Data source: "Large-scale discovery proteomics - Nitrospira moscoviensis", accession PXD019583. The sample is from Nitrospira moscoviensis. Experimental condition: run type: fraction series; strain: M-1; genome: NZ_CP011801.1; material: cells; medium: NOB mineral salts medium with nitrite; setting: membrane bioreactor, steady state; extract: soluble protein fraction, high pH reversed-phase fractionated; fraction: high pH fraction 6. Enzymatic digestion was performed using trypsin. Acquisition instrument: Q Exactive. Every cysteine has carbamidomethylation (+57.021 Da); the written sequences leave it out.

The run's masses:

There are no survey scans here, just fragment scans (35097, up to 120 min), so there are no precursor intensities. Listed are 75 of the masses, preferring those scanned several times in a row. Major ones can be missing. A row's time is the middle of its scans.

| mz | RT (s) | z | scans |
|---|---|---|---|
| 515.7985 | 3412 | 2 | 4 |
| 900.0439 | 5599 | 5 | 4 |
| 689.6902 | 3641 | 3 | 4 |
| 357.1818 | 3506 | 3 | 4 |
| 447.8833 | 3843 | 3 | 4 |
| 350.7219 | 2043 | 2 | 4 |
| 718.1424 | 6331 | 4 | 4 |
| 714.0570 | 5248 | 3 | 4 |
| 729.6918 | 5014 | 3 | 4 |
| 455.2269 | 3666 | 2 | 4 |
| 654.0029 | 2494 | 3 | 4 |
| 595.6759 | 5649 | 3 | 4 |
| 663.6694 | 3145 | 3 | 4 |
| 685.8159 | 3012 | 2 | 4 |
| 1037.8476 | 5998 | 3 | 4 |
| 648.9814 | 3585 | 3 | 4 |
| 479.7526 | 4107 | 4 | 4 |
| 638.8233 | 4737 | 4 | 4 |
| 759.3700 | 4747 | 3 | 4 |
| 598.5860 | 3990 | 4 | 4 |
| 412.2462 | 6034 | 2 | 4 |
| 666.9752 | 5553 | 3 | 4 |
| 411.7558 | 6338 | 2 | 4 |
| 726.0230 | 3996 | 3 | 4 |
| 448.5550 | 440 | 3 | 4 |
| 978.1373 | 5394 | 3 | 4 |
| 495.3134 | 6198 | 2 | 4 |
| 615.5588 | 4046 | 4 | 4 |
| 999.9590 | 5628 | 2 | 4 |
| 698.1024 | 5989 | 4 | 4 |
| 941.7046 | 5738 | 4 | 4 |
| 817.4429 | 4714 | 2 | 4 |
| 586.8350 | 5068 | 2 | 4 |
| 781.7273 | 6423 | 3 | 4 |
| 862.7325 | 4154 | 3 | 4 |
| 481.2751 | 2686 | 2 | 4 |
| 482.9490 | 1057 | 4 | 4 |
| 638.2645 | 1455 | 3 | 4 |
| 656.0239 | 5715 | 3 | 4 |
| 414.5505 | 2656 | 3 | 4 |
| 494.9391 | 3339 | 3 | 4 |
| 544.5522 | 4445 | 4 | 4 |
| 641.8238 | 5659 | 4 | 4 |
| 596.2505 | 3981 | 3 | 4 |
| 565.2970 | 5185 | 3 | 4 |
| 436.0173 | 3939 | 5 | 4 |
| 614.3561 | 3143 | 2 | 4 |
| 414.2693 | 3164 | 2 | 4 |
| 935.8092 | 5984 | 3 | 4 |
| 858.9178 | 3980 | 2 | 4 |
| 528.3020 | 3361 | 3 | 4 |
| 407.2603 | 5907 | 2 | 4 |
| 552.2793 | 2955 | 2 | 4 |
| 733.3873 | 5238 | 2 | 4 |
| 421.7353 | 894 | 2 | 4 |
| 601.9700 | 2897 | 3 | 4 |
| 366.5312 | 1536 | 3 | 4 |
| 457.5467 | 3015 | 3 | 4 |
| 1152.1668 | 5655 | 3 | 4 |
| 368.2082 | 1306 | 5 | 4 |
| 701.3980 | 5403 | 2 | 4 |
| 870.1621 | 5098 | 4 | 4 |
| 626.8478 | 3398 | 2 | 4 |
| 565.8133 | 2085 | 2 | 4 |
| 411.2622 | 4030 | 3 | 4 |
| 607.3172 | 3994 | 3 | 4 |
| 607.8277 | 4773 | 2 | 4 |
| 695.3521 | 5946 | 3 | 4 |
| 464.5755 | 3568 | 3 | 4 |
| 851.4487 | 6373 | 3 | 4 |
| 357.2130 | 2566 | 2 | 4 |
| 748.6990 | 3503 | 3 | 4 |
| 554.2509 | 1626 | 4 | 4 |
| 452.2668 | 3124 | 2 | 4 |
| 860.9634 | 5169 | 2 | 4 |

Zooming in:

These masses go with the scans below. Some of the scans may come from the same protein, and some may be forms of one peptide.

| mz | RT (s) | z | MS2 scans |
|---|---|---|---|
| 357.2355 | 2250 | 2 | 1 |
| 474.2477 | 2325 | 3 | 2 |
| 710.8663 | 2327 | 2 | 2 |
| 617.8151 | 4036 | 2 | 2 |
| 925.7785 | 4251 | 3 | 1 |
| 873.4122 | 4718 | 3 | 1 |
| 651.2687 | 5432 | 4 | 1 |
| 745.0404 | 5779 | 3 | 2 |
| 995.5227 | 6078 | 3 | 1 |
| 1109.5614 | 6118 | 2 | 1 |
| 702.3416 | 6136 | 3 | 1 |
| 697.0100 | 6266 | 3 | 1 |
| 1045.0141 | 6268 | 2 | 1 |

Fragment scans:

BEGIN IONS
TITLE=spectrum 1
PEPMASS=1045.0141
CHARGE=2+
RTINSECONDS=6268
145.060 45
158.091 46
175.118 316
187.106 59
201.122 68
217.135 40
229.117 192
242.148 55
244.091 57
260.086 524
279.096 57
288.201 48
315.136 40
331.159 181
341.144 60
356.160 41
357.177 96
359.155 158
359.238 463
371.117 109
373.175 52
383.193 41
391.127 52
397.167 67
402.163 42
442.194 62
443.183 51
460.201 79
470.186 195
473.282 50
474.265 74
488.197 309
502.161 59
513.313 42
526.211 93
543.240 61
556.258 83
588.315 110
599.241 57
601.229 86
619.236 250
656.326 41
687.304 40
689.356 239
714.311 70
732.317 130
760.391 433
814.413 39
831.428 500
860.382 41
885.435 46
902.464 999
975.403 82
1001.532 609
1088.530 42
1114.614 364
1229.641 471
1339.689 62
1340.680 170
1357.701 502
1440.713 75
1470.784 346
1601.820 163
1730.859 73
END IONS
Ions assigned:
y1 +R 175.118
y2 +L 288.201
y3 +A 359.238
y4 +D 474.265
y6 +TN 689.356
y7 +A 760.391
y8 +A 831.428
y9 +A 902.464
y10 +V 1001.532
y11 +L 1114.614
y12 +D 1229.641
y13 +Q 1357.701
y14 +L 1470.784
y15 +M 1601.820
y16 +E 1730.859
b2 +SG 145.060
b3 +D 260.086
b4 +V 359.155
b5 +E 488.197
b6 +M 619.236
b7 +L 732.317
b8 +Q 860.382
b9 +D 975.403
y1-NH3 158.091
y9-NH3 885.435
y13-H2O 1339.689
y13-NH3 1340.680
b4-H2O 341.144
b5-H2O 470.186
b6-H2O 601.229
b7-H2O 714.311
a4 331.159
a5 460.201
internal-VE-CO 201.122
internal-VE 229.117
internal-LQ 242.148
internal-QD 244.091
internal-LQD 357.177
internal-ATND 402.163
Interpretation: SGDVEMLQDLVAAATNDALR (99%)
Protein: Nucleoid-associated protein NITMOv2_0205 (ybaB, A0A0K2G6T8)

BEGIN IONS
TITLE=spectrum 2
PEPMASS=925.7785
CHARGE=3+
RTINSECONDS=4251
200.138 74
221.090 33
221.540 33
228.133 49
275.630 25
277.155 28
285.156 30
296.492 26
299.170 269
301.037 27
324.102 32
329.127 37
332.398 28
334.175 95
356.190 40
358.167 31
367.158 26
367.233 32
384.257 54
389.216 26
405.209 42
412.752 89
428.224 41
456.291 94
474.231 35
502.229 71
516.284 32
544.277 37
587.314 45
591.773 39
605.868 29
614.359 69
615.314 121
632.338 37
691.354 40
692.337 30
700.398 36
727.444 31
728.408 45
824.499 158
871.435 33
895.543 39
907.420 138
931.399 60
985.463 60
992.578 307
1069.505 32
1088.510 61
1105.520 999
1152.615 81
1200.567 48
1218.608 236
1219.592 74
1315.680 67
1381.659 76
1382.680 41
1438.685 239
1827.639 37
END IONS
Ions assigned:
y4 456.291
y6 +GT 614.359
y7 +L 727.444
y8 +P 824.499
y8^2 412.752
y9 +A 895.543
y10 +P 992.578
y11 +C 1152.615
y12 +Y 1315.680
b4 428.224
b9 871.435
b10 +N 985.463
b13 +TGG 1200.567
y6-NH3^2 299.170
b11-NH3 1069.505
b13-H2O^2 591.773
b19-H2O^2 931.399
internal-GLN 285.156
internal-CPA 329.127
Interpretation: RVGDGDTGLNTGGMGAYCPAPLGTPALR as its M+1 isotope (90%)
Protein: Phosphoribosylamine--glycine ligase (purD, A0A0K2GC88)

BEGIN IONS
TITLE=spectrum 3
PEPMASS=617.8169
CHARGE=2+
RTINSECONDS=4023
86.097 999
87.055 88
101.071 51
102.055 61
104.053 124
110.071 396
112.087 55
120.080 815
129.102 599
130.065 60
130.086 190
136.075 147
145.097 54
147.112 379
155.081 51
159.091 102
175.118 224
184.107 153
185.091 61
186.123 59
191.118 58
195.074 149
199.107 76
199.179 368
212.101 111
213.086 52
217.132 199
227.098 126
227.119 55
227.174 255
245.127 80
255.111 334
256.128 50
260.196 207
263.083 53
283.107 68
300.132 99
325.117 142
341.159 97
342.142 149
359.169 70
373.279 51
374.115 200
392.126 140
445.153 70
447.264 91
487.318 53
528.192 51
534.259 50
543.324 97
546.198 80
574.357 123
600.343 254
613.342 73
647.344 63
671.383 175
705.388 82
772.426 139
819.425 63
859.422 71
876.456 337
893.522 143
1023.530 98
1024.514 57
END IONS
Ions assigned:
y1 +K 147.112
y2 +L 260.196
y3 +I 373.279
y4 +N 487.318
y5 +S 574.357
y6 +M 705.388
y7 +N 819.425
y8 +G 876.456
y9 +F 1023.530
b2 +NP 212.101
b3 +F 359.169
y1-H2O 129.102
y1-NH3 130.086
y8-NH3 859.422
b2-NH3 195.074
b3-H2O 341.159
b3-NH3 342.142
a1 87.055
a2 184.107
internal-IL-CO 199.179
internal-PF-CO 217.132
internal-IL 227.174
internal-PF 245.127
immonium L/I 86.097
immonium M 104.053
immonium F 120.080
Interpretation: NPFGNMSNILK (90%)
Protein: Nucleoid-associated protein NITMOv2_0205 (ybaB, A0A0K2G6T8)

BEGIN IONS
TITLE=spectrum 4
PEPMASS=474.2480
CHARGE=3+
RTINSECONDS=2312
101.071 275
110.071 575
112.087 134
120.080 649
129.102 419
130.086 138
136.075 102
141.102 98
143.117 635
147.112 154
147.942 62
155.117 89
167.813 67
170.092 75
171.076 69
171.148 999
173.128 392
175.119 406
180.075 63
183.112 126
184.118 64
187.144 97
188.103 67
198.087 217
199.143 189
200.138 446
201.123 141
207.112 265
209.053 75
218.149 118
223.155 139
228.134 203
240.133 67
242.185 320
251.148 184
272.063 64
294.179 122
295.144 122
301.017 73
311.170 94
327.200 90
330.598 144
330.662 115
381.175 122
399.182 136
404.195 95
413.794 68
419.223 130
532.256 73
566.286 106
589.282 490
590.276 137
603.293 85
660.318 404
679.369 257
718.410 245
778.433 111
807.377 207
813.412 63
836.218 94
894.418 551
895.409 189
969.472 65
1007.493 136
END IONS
Ions assigned:
y1 +R 175.119
y4 +GHY 532.256
y5 +G 589.282
y5^2 295.144
y6 +A 660.318
y6^2 330.662
y7 +F 807.377
y7^2 404.195
y8 +S 894.418
y9 +I 1007.493
b2 +VV 199.143
b3 +Q 327.200
y11-NH3^2 603.293
a2 171.148
internal-SI-CO 173.128
internal-SI-H2O 183.112
internal-VQ-CO 200.138
internal-SI 201.123
internal-VQ 228.134
internal-ISFA 419.223
immonium Q 101.071
immonium H 110.071
immonium R-NH3 112.087
immonium F 120.080
immonium Y 136.075
Interpretation: VVQSISFAGGHYR (99%)
Protein: Phosphoribosylamine--glycine ligase (purD, A0A0K2GC88)

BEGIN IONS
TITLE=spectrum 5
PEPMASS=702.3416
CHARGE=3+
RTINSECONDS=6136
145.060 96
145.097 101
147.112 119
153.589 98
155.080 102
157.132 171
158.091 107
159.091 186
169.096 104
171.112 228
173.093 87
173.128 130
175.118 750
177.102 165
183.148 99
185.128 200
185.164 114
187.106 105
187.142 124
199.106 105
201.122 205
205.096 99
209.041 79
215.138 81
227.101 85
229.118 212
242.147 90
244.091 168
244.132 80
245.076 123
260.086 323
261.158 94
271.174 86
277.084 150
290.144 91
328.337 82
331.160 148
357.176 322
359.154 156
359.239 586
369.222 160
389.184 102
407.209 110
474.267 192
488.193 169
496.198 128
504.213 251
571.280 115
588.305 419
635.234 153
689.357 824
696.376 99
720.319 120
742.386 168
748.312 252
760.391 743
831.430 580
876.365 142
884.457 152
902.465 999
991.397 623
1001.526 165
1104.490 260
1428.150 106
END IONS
Compared with scan 1, the neutral mass is about 15.99 Da heavier. Shared peaks include that scan's y1, y3, y4, y6, y7, y8, y9 and y10. Moved by the same mass: that scan's b6 to 635.234, b7 to 748.312, b8 to 876.365, b9 to 991.397.
Ions assigned:
y1 +R 175.118
y3 +AL 359.239
y4 +D 474.267
y5 +N 588.305
y6 +T 689.357
y7 +A 760.391
y8 +A 831.430
y9 +A 902.465
y10 +V 1001.526
b2 +SG 145.060
b3 +D 260.086
b4 +V 359.154
b5 +E 488.193
b6 +M[Oxidation] 635.234
b7 +L 748.312
b8 +Q 876.365
b9 +D 991.397
b10 +L 1104.490
y1-NH3 158.091
y2-NH3 271.174
y5-NH3 571.280
y7-H2O 742.386
y8-H2O^2 407.209
y9-H2O 884.457
a4 331.160
a7 720.319
internal-AT-CO 145.097
internal-AT-H2O 155.080
internal-AL-CO 157.132
internal-VA 171.112
internal-AT 173.093
internal-AL 185.128
internal-VE-CO 201.122
internal-VE 229.118
internal-LQ 242.147
internal-QD 244.091
internal-EM[Oxidation] 277.084
internal-LQD 357.176
internal-M[Oxidation]LQ 389.184
internal-M[Oxidation]LQD 504.213
Interpretation: SGDVEM[Oxidation]LQDLVAAATNDALR (99%)
Protein: Nucleoid-associated protein NITMOv2_0205 (ybaB, A0A0K2G6T8)

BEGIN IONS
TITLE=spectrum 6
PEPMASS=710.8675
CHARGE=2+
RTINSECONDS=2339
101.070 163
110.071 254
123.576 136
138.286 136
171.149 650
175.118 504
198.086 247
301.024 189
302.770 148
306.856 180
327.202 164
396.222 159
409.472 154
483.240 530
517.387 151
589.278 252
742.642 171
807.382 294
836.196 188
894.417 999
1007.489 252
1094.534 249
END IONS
Same neutral mass as scan 4, in a different charge state and at about the same time. Recurring here: scan 4's b3, y1, y5, y7, y8 and y9.
Ions assigned:
y1 +R 175.118
y5 589.278
y7 +FA 807.382
y8 +S 894.417
y9 +I 1007.489
y10 +S 1094.534
b3 +VVQ 327.202
b4-H2O 396.222
a2 171.149
immonium Q 101.070
immonium H 110.071
Interpretation: VVQSISFAGGHYR (99%)
Protein: Phosphoribosylamine--glycine ligase (purD, A0A0K2GC88)

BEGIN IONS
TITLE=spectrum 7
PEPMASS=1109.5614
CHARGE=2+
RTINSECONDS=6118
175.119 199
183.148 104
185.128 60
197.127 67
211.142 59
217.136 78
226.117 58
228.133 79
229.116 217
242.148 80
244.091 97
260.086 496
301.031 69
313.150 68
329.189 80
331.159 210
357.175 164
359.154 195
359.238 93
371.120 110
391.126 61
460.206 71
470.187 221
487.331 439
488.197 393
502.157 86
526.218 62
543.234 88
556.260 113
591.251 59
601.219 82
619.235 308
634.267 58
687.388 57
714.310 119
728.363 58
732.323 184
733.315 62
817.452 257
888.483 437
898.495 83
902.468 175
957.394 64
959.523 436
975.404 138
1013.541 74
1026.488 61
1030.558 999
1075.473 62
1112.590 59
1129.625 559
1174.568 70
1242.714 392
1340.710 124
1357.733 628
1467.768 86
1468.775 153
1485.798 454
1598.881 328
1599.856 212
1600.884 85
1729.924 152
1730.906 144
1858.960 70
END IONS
Ions assigned:
y4 487.331
y7 +TND 817.452
y8 +A 888.483
y9 +A 959.523
y10 +A 1030.558
y11 +V 1129.625
y12 +L 1242.714
y13 +D 1357.733
y14 +Q 1485.798
y15 +L 1598.881
y16 +M 1729.924
y17 +E 1858.960
b3 +SGD 260.086
b4 +V 359.154
b5 +E 488.197
b6 +M 619.235
b7 +L 732.323
b9 +QD 975.404
y10-NH3 1013.541
y11-NH3 1112.590
y13-NH3 1340.710
y14-H2O 1467.768
y14-NH3 1468.775
b5-H2O 470.187
b6-H2O 601.219
b7-H2O 714.310
b9-H2O 957.394
a4 331.159
internal-AL 185.128
internal-VE 229.116
internal-LQ 242.148
internal-QD 244.091
internal-LQD 357.175
Interpretation: SGDVEMLQDLVAAATNDALRK as its M+1 isotope (99%)
Protein: Nucleoid-associated protein NITMOv2_0205 (ybaB, A0A0K2G6T8)

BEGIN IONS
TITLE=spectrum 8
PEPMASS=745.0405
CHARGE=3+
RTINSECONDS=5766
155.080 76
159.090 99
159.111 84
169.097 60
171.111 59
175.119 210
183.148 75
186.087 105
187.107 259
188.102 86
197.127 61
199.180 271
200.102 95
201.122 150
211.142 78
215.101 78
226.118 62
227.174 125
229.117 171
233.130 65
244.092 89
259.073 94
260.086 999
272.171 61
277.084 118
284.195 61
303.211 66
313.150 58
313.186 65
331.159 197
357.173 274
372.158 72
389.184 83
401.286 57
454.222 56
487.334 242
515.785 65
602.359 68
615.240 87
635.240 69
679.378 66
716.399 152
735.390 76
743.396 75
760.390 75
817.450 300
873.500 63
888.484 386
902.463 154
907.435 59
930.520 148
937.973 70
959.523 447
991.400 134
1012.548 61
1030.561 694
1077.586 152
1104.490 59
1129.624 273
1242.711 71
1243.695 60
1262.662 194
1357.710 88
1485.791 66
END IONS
Relative to scan 5, the neutral mass is about 128.10 Da heavier. Shared peaks include scan 5's b3, b6, b9 and b10. Moved by the same mass: that scan's y1 to 303.211 (y2 here), y3 to 487.334 (y4 here), y4 to 602.359 (y5 here), y5 to 716.399 (y6 here), y6 to 817.450 (y7 here).
Ions assigned:
y2 +RK 303.211
y4 +AL 487.334
y5 +D 602.359
y6 +N 716.399
y7 +T 817.450
y8 +A 888.484
y9 +A 959.523
y10 +A 1030.561
y10^2 515.785
y11 +V 1129.624
y12 +L 1242.711
y13^2 +D 679.378
y14 +Q 1485.791
y14^2 743.396
y17^2 +EM[Oxidation]L 937.973
b3 +SGD 260.086
b6 +VEM[Oxidation] 635.240
b9 +LQD 991.400
b10 +L 1104.490
y10-H2O 1012.548
internal-VA 171.111
internal-DV-CO 187.107
internal-VE-CO 201.122
internal-DV 215.101
internal-VE 229.117
internal-QD 244.092
internal-EM[Oxidation]-H2O 259.073
internal-EM[Oxidation] 277.084
internal-VAAA 313.186
internal-LQD 357.173
internal-M[Oxidation]LQ 389.184
Interpretation: SGDVEM[Oxidation]LQDLVAAATNDALRK (99%)
Protein: Nucleoid-associated protein NITMOv2_0205 (ybaB, A0A0K2G6T8)
Probable co-eluting peptide: LIGQFGTIEELLR, 2+, precursor 744.92. Ions: y1 175.119, b2 227.174, b3 284.195, y3 401.286, y7 873.500, y8 930.520, y9 1077.586, y11 1262.662

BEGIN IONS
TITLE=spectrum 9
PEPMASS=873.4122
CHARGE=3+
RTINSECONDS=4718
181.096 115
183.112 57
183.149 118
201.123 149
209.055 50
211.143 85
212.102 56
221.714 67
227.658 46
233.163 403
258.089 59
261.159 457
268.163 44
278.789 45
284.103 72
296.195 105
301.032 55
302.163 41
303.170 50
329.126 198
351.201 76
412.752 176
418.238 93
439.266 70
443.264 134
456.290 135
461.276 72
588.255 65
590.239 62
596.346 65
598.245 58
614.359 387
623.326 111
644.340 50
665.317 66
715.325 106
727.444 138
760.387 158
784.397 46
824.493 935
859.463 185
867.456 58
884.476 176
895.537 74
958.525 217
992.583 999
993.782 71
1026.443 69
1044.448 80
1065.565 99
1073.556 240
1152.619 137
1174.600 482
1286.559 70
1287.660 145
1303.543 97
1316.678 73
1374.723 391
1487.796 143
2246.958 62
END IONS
Ions assigned:
y4 456.290
y6 +GT 614.359
y7 +L 727.444
y8 +P 824.493
y8^2 412.752
y9 +A 895.537
y10 +P 992.583
y11 +C 1152.619
b8 715.325
b12 1044.448
b15 +MGA 1303.543
y4-NH3 439.266
y6-H2O 596.346
b12-H2O 1026.443
internal-PLG 268.163
internal-CPA 329.126
Interpretation: VGDGDTGLNTGGMGAYCPAPLGTPALR (90%)
Protein: Phosphoribosylamine--glycine ligase (purD, A0A0K2GC88)

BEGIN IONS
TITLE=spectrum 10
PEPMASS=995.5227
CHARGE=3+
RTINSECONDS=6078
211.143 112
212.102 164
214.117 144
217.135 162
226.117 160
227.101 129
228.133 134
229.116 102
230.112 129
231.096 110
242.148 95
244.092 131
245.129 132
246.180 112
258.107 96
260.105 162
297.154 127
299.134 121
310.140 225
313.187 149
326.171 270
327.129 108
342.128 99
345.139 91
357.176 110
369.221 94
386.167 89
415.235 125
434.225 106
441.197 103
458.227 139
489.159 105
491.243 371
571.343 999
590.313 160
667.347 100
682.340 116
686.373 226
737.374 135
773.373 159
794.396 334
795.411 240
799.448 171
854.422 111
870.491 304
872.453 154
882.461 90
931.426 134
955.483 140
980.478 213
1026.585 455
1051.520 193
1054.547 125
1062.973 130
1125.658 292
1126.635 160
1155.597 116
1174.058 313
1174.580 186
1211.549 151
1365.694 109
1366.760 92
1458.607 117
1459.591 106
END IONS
Ions assigned:
y2 +VK 246.180
y5 +PEV 571.343
y6 +D 686.373
y7 +I 799.448
y8 +A 870.491
y10 +GV 1026.585
y11 +V 1125.658
b10 773.373
b11 +V 872.453
b4-H2O 299.134
b11-H2O 854.422
b12-H2O 955.483
b13-H2O 1054.547
b14-H2O 1155.597
internal-GTA-H2O 212.102
internal-GGI 228.133
internal-GTA 230.112
internal-AN[Deamidated]G 244.092
internal-GAM 260.105
internal-IDP 326.171
internal-DPE 342.128
internal-TAN[Deamidated]G 345.139
internal-DPEV 441.197
Interpretation: TASGTAGGGIVTVTAN[Deamidated]GAMQIVGVAIDPEVVK (75%) or TASGTAGGGIVTVTANGAMQIVGVAIDPEVVK as its M+1 isotope (10%)
Protein: Nucleoid-associated protein NITMOv2_0205 (ybaB, A0A0K2G6T8)

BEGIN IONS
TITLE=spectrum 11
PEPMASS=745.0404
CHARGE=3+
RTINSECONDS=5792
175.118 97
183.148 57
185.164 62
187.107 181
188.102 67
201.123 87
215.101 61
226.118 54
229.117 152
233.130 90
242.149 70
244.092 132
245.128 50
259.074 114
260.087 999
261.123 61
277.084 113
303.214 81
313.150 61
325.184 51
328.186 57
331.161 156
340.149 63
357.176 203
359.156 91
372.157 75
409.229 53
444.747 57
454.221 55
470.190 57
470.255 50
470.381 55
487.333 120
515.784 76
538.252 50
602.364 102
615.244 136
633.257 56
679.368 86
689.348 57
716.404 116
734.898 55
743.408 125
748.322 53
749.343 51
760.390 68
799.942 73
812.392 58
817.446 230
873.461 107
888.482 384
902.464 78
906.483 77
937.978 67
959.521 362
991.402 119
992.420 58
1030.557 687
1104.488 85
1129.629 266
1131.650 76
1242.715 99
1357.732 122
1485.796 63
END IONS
Same precursor as scan 8 and at about the same time. The peaks in common include that scan's y10, y10^2, y11, y12, y13^2, y14, y14^2 and y17^2.
Ions assigned:
y2 +RK 303.214
y4 +AL 487.333
y5 +D 602.364
y6 +N 716.404
y7 +T 817.446
y7^2 409.229
y8 +A 888.482
y8^2 444.747
y9 +A 959.521
y10 +A 1030.557
y10^2 515.784
y11 +V 1129.629
y12 +L 1242.715
y13 +D 1357.732
y13^2 679.368
y14 +Q 1485.796
y14^2 743.408
y15^2 +L 799.942
y16^2 +M[Oxidation] 873.461
y17^2 +E 937.978
b3 +SGD 260.087
b4 +V 359.156
b7 +EM[Oxidation]L 748.322
b9 +QD 991.402
b10 +L 1104.488
y14-NH3^2 734.898
b5-H2O 470.190
a4 331.161
internal-DV-CO 187.107
internal-VE-CO 201.123
internal-DV 215.101
internal-VE 229.117
internal-M[Oxidation]L-CO 233.130
internal-LQ 242.149
internal-QD 244.092
internal-EM[Oxidation]-H2O 259.074
internal-M[Oxidation]L 261.123
internal-EM[Oxidation] 277.084
internal-DLV 328.186
internal-LQD 357.176
Interpretation: SGDVEM[Oxidation]LQDLVAAATNDALRK (99%)
Protein: Nucleoid-associated protein NITMOv2_0205 (ybaB, A0A0K2G6T8)

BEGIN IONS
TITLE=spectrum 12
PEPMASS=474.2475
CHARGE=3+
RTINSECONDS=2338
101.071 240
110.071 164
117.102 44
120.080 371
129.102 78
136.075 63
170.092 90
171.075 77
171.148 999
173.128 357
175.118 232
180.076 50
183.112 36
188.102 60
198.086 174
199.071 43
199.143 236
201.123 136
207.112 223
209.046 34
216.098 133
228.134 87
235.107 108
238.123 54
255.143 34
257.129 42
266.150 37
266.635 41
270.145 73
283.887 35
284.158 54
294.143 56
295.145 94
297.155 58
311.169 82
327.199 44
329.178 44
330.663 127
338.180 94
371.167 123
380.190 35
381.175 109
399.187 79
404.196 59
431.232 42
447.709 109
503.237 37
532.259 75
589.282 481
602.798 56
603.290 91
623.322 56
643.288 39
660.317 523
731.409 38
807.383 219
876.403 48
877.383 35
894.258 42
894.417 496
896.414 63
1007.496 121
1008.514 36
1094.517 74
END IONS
The same neutral mass as scan 6, at another charge and at about the same time. Recurring here: that scan's b3, y1, y5, y7, y8, y9 and y10.
Ions assigned:
y1 +R 175.118
y2 +Y 338.180
y3^2 +H 238.123
y4 +G 532.259
y4^2 266.635
y5 +G 589.282
y5^2 295.145
y6 +A 660.317
y6^2 330.663
y7 +F 807.383
y7^2 404.196
y8 +S 894.417
y8^2 447.709
y9 +I 1007.496
y10 +S 1094.517
b2 +VV 199.143
b3 +Q 327.199
y6-NH3 643.288
y8-H2O 876.403
y8-NH3 877.383
y11-H2O^2 602.798
y11-NH3^2 603.290
a2 171.148
internal-SI-CO 173.128
internal-SI-H2O 183.112
internal-QS-CO 188.102
internal-QS-H2O 198.086
internal-SI 201.123
internal-SF-CO 207.112
internal-QS 216.098
internal-VQ 228.134
internal-SF 235.107
internal-QSI-H2O 311.169
internal-QSI 329.178
immonium Q 101.071
immonium H 110.071
immonium F 120.080
immonium Y 136.075
Interpretation: VVQSISFAGGHYR (99%)
Protein: Phosphoribosylamine--glycine ligase (purD, A0A0K2GC88)

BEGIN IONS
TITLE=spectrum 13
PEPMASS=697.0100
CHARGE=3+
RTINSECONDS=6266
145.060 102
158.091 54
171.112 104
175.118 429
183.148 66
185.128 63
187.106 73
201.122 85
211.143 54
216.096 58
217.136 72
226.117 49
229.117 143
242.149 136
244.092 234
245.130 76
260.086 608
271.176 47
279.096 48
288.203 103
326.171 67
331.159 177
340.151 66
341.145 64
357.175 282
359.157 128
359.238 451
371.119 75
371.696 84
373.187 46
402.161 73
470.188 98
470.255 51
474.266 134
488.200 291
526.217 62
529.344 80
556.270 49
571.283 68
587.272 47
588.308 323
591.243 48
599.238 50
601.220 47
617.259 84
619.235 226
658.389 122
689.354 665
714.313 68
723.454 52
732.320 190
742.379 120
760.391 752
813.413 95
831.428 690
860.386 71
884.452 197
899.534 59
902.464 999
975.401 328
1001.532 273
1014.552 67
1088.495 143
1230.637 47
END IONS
The same neutral mass as scan 1, in a different charge state and at about the same time. The peaks in common include scan 1's y2, y3, y4, y6, y7, y8, y9 and y10.
Ions assigned:
y1 +R 175.118
y2 +L 288.203
y3 +A 359.238
y4 +D 474.266
y5 +N 588.308
y6 +T 689.354
y7 +A 760.391
y8 +A 831.428
y9 +A 902.464
y10 +V 1001.532
b2 +SG 145.060
b3 +D 260.086
b4 +V 359.157
b5 +E 488.200
b6 +M 619.235
b7 +L 732.320
b8 +Q 860.386
b9 +D 975.401
b10 +L 1088.495
y1-NH3 158.091
y2-NH3 271.176
y5-NH3 571.283
y7-H2O 742.379
y7-H2O^2 371.696
y8-H2O 813.413
y9-H2O 884.452
b4-H2O 341.145
b5-H2O 470.188
b6-H2O 601.220
b7-H2O 714.313
a4 331.159
a6 591.243
internal-VA 171.112
internal-AL 185.128
internal-VE-CO 201.122
internal-TN 216.096
internal-ML-CO 217.136
internal-VE 229.117
internal-LQ 242.149
internal-QD 244.092
internal-ML 245.130
internal-LQD 357.175
internal-MLQ 373.187
internal-ATND 402.161
internal-LQDL 470.255
Interpretation: SGDVEMLQDLVAAATNDALR (99%)
Protein: Nucleoid-associated protein NITMOv2_0205 (ybaB, A0A0K2G6T8)

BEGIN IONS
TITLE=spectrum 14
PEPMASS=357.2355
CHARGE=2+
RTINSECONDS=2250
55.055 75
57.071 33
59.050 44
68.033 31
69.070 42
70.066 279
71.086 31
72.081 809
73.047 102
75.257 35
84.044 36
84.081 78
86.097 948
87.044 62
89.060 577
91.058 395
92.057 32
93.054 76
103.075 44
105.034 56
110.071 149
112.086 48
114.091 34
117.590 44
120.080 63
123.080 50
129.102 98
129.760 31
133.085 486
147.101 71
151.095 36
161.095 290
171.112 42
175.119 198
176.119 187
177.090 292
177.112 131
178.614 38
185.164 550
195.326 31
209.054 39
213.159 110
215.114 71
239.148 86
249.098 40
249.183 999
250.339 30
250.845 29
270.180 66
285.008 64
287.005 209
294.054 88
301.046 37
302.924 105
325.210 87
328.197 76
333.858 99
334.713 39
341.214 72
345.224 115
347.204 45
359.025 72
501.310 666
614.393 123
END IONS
Ions assigned:
y1 +R 175.119
y3 +LG 345.224
y5 +GV 501.310
y6 +L 614.393
b2 +VL 213.159
b3 +G 270.180
y2-NH3 215.114
y3-NH3 328.197
a2 185.164
immonium V 72.081
immonium L/I 86.097
immonium R-NH3 112.086
Interpretation: VLGVLGR (85%)
Protein: Phosphoribosylamine--glycine ligase (purD, A0A0K2GC88)

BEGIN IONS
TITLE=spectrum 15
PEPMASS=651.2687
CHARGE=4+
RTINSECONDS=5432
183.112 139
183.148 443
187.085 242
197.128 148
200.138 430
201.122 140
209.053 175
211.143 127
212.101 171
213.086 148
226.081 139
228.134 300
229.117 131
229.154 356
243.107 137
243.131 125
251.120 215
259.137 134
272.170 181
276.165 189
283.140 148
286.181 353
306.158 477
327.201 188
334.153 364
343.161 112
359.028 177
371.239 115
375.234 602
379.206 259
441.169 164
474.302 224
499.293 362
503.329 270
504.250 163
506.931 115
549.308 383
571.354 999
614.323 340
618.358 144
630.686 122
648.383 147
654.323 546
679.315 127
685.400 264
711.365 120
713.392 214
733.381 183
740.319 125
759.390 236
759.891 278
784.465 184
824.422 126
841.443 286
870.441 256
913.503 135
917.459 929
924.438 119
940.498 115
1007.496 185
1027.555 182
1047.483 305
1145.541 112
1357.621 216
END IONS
Ions assigned: none made
Interpretation: no reliable match

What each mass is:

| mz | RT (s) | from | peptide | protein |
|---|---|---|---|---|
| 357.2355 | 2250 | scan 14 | VLGVLGR | purD |
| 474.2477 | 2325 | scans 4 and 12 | VVQSISFAGGHYR | purD |
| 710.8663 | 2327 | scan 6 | VVQSISFAGGHYR | purD |
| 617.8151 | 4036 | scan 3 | NPFGNMSNILK | ybaB |
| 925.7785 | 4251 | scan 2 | RVGDGDTGLNTGGMGAYCPAPLGTPALR as its M+1 isotope | purD |
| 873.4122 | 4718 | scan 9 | VGDGDTGLNTGGMGAYCPAPLGTPALR | purD |
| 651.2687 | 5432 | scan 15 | unknown | - |
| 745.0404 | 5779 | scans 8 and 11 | SGDVEM[Oxidation]LQDLVAAATNDALRK | ybaB |
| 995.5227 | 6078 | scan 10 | TASGTAGGGIVTVTAN[Deamidated]GAMQIVGVAIDPEVVK (uncertain) | ybaB |
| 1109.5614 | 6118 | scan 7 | SGDVEMLQDLVAAATNDALRK as its M+1 isotope | ybaB |
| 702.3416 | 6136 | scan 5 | SGDVEM[Oxidation]LQDLVAAATNDALR | ybaB |
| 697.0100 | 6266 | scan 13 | SGDVEMLQDLVAAATNDALR | ybaB |
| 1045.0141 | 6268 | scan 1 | SGDVEMLQDLVAAATNDALR | ybaB |

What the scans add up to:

- Scans 1, 3, 5, 7, 8, 10, 11 and 13: 4 peptides of Nucleoid-associated protein NITMOv2_0205 (ybaB, A0A0K2G6T8). These scans cover residues 3-13 and 33-85 of its 107 residues.
- Scans 2, 4, 6, 9, 12 and 14: 4 peptides of Phosphoribosylamine--glycine ligase (purD, A0A0K2GC88). These scans cover residues 215-242, 380-386 and 400-412 of its 424 residues.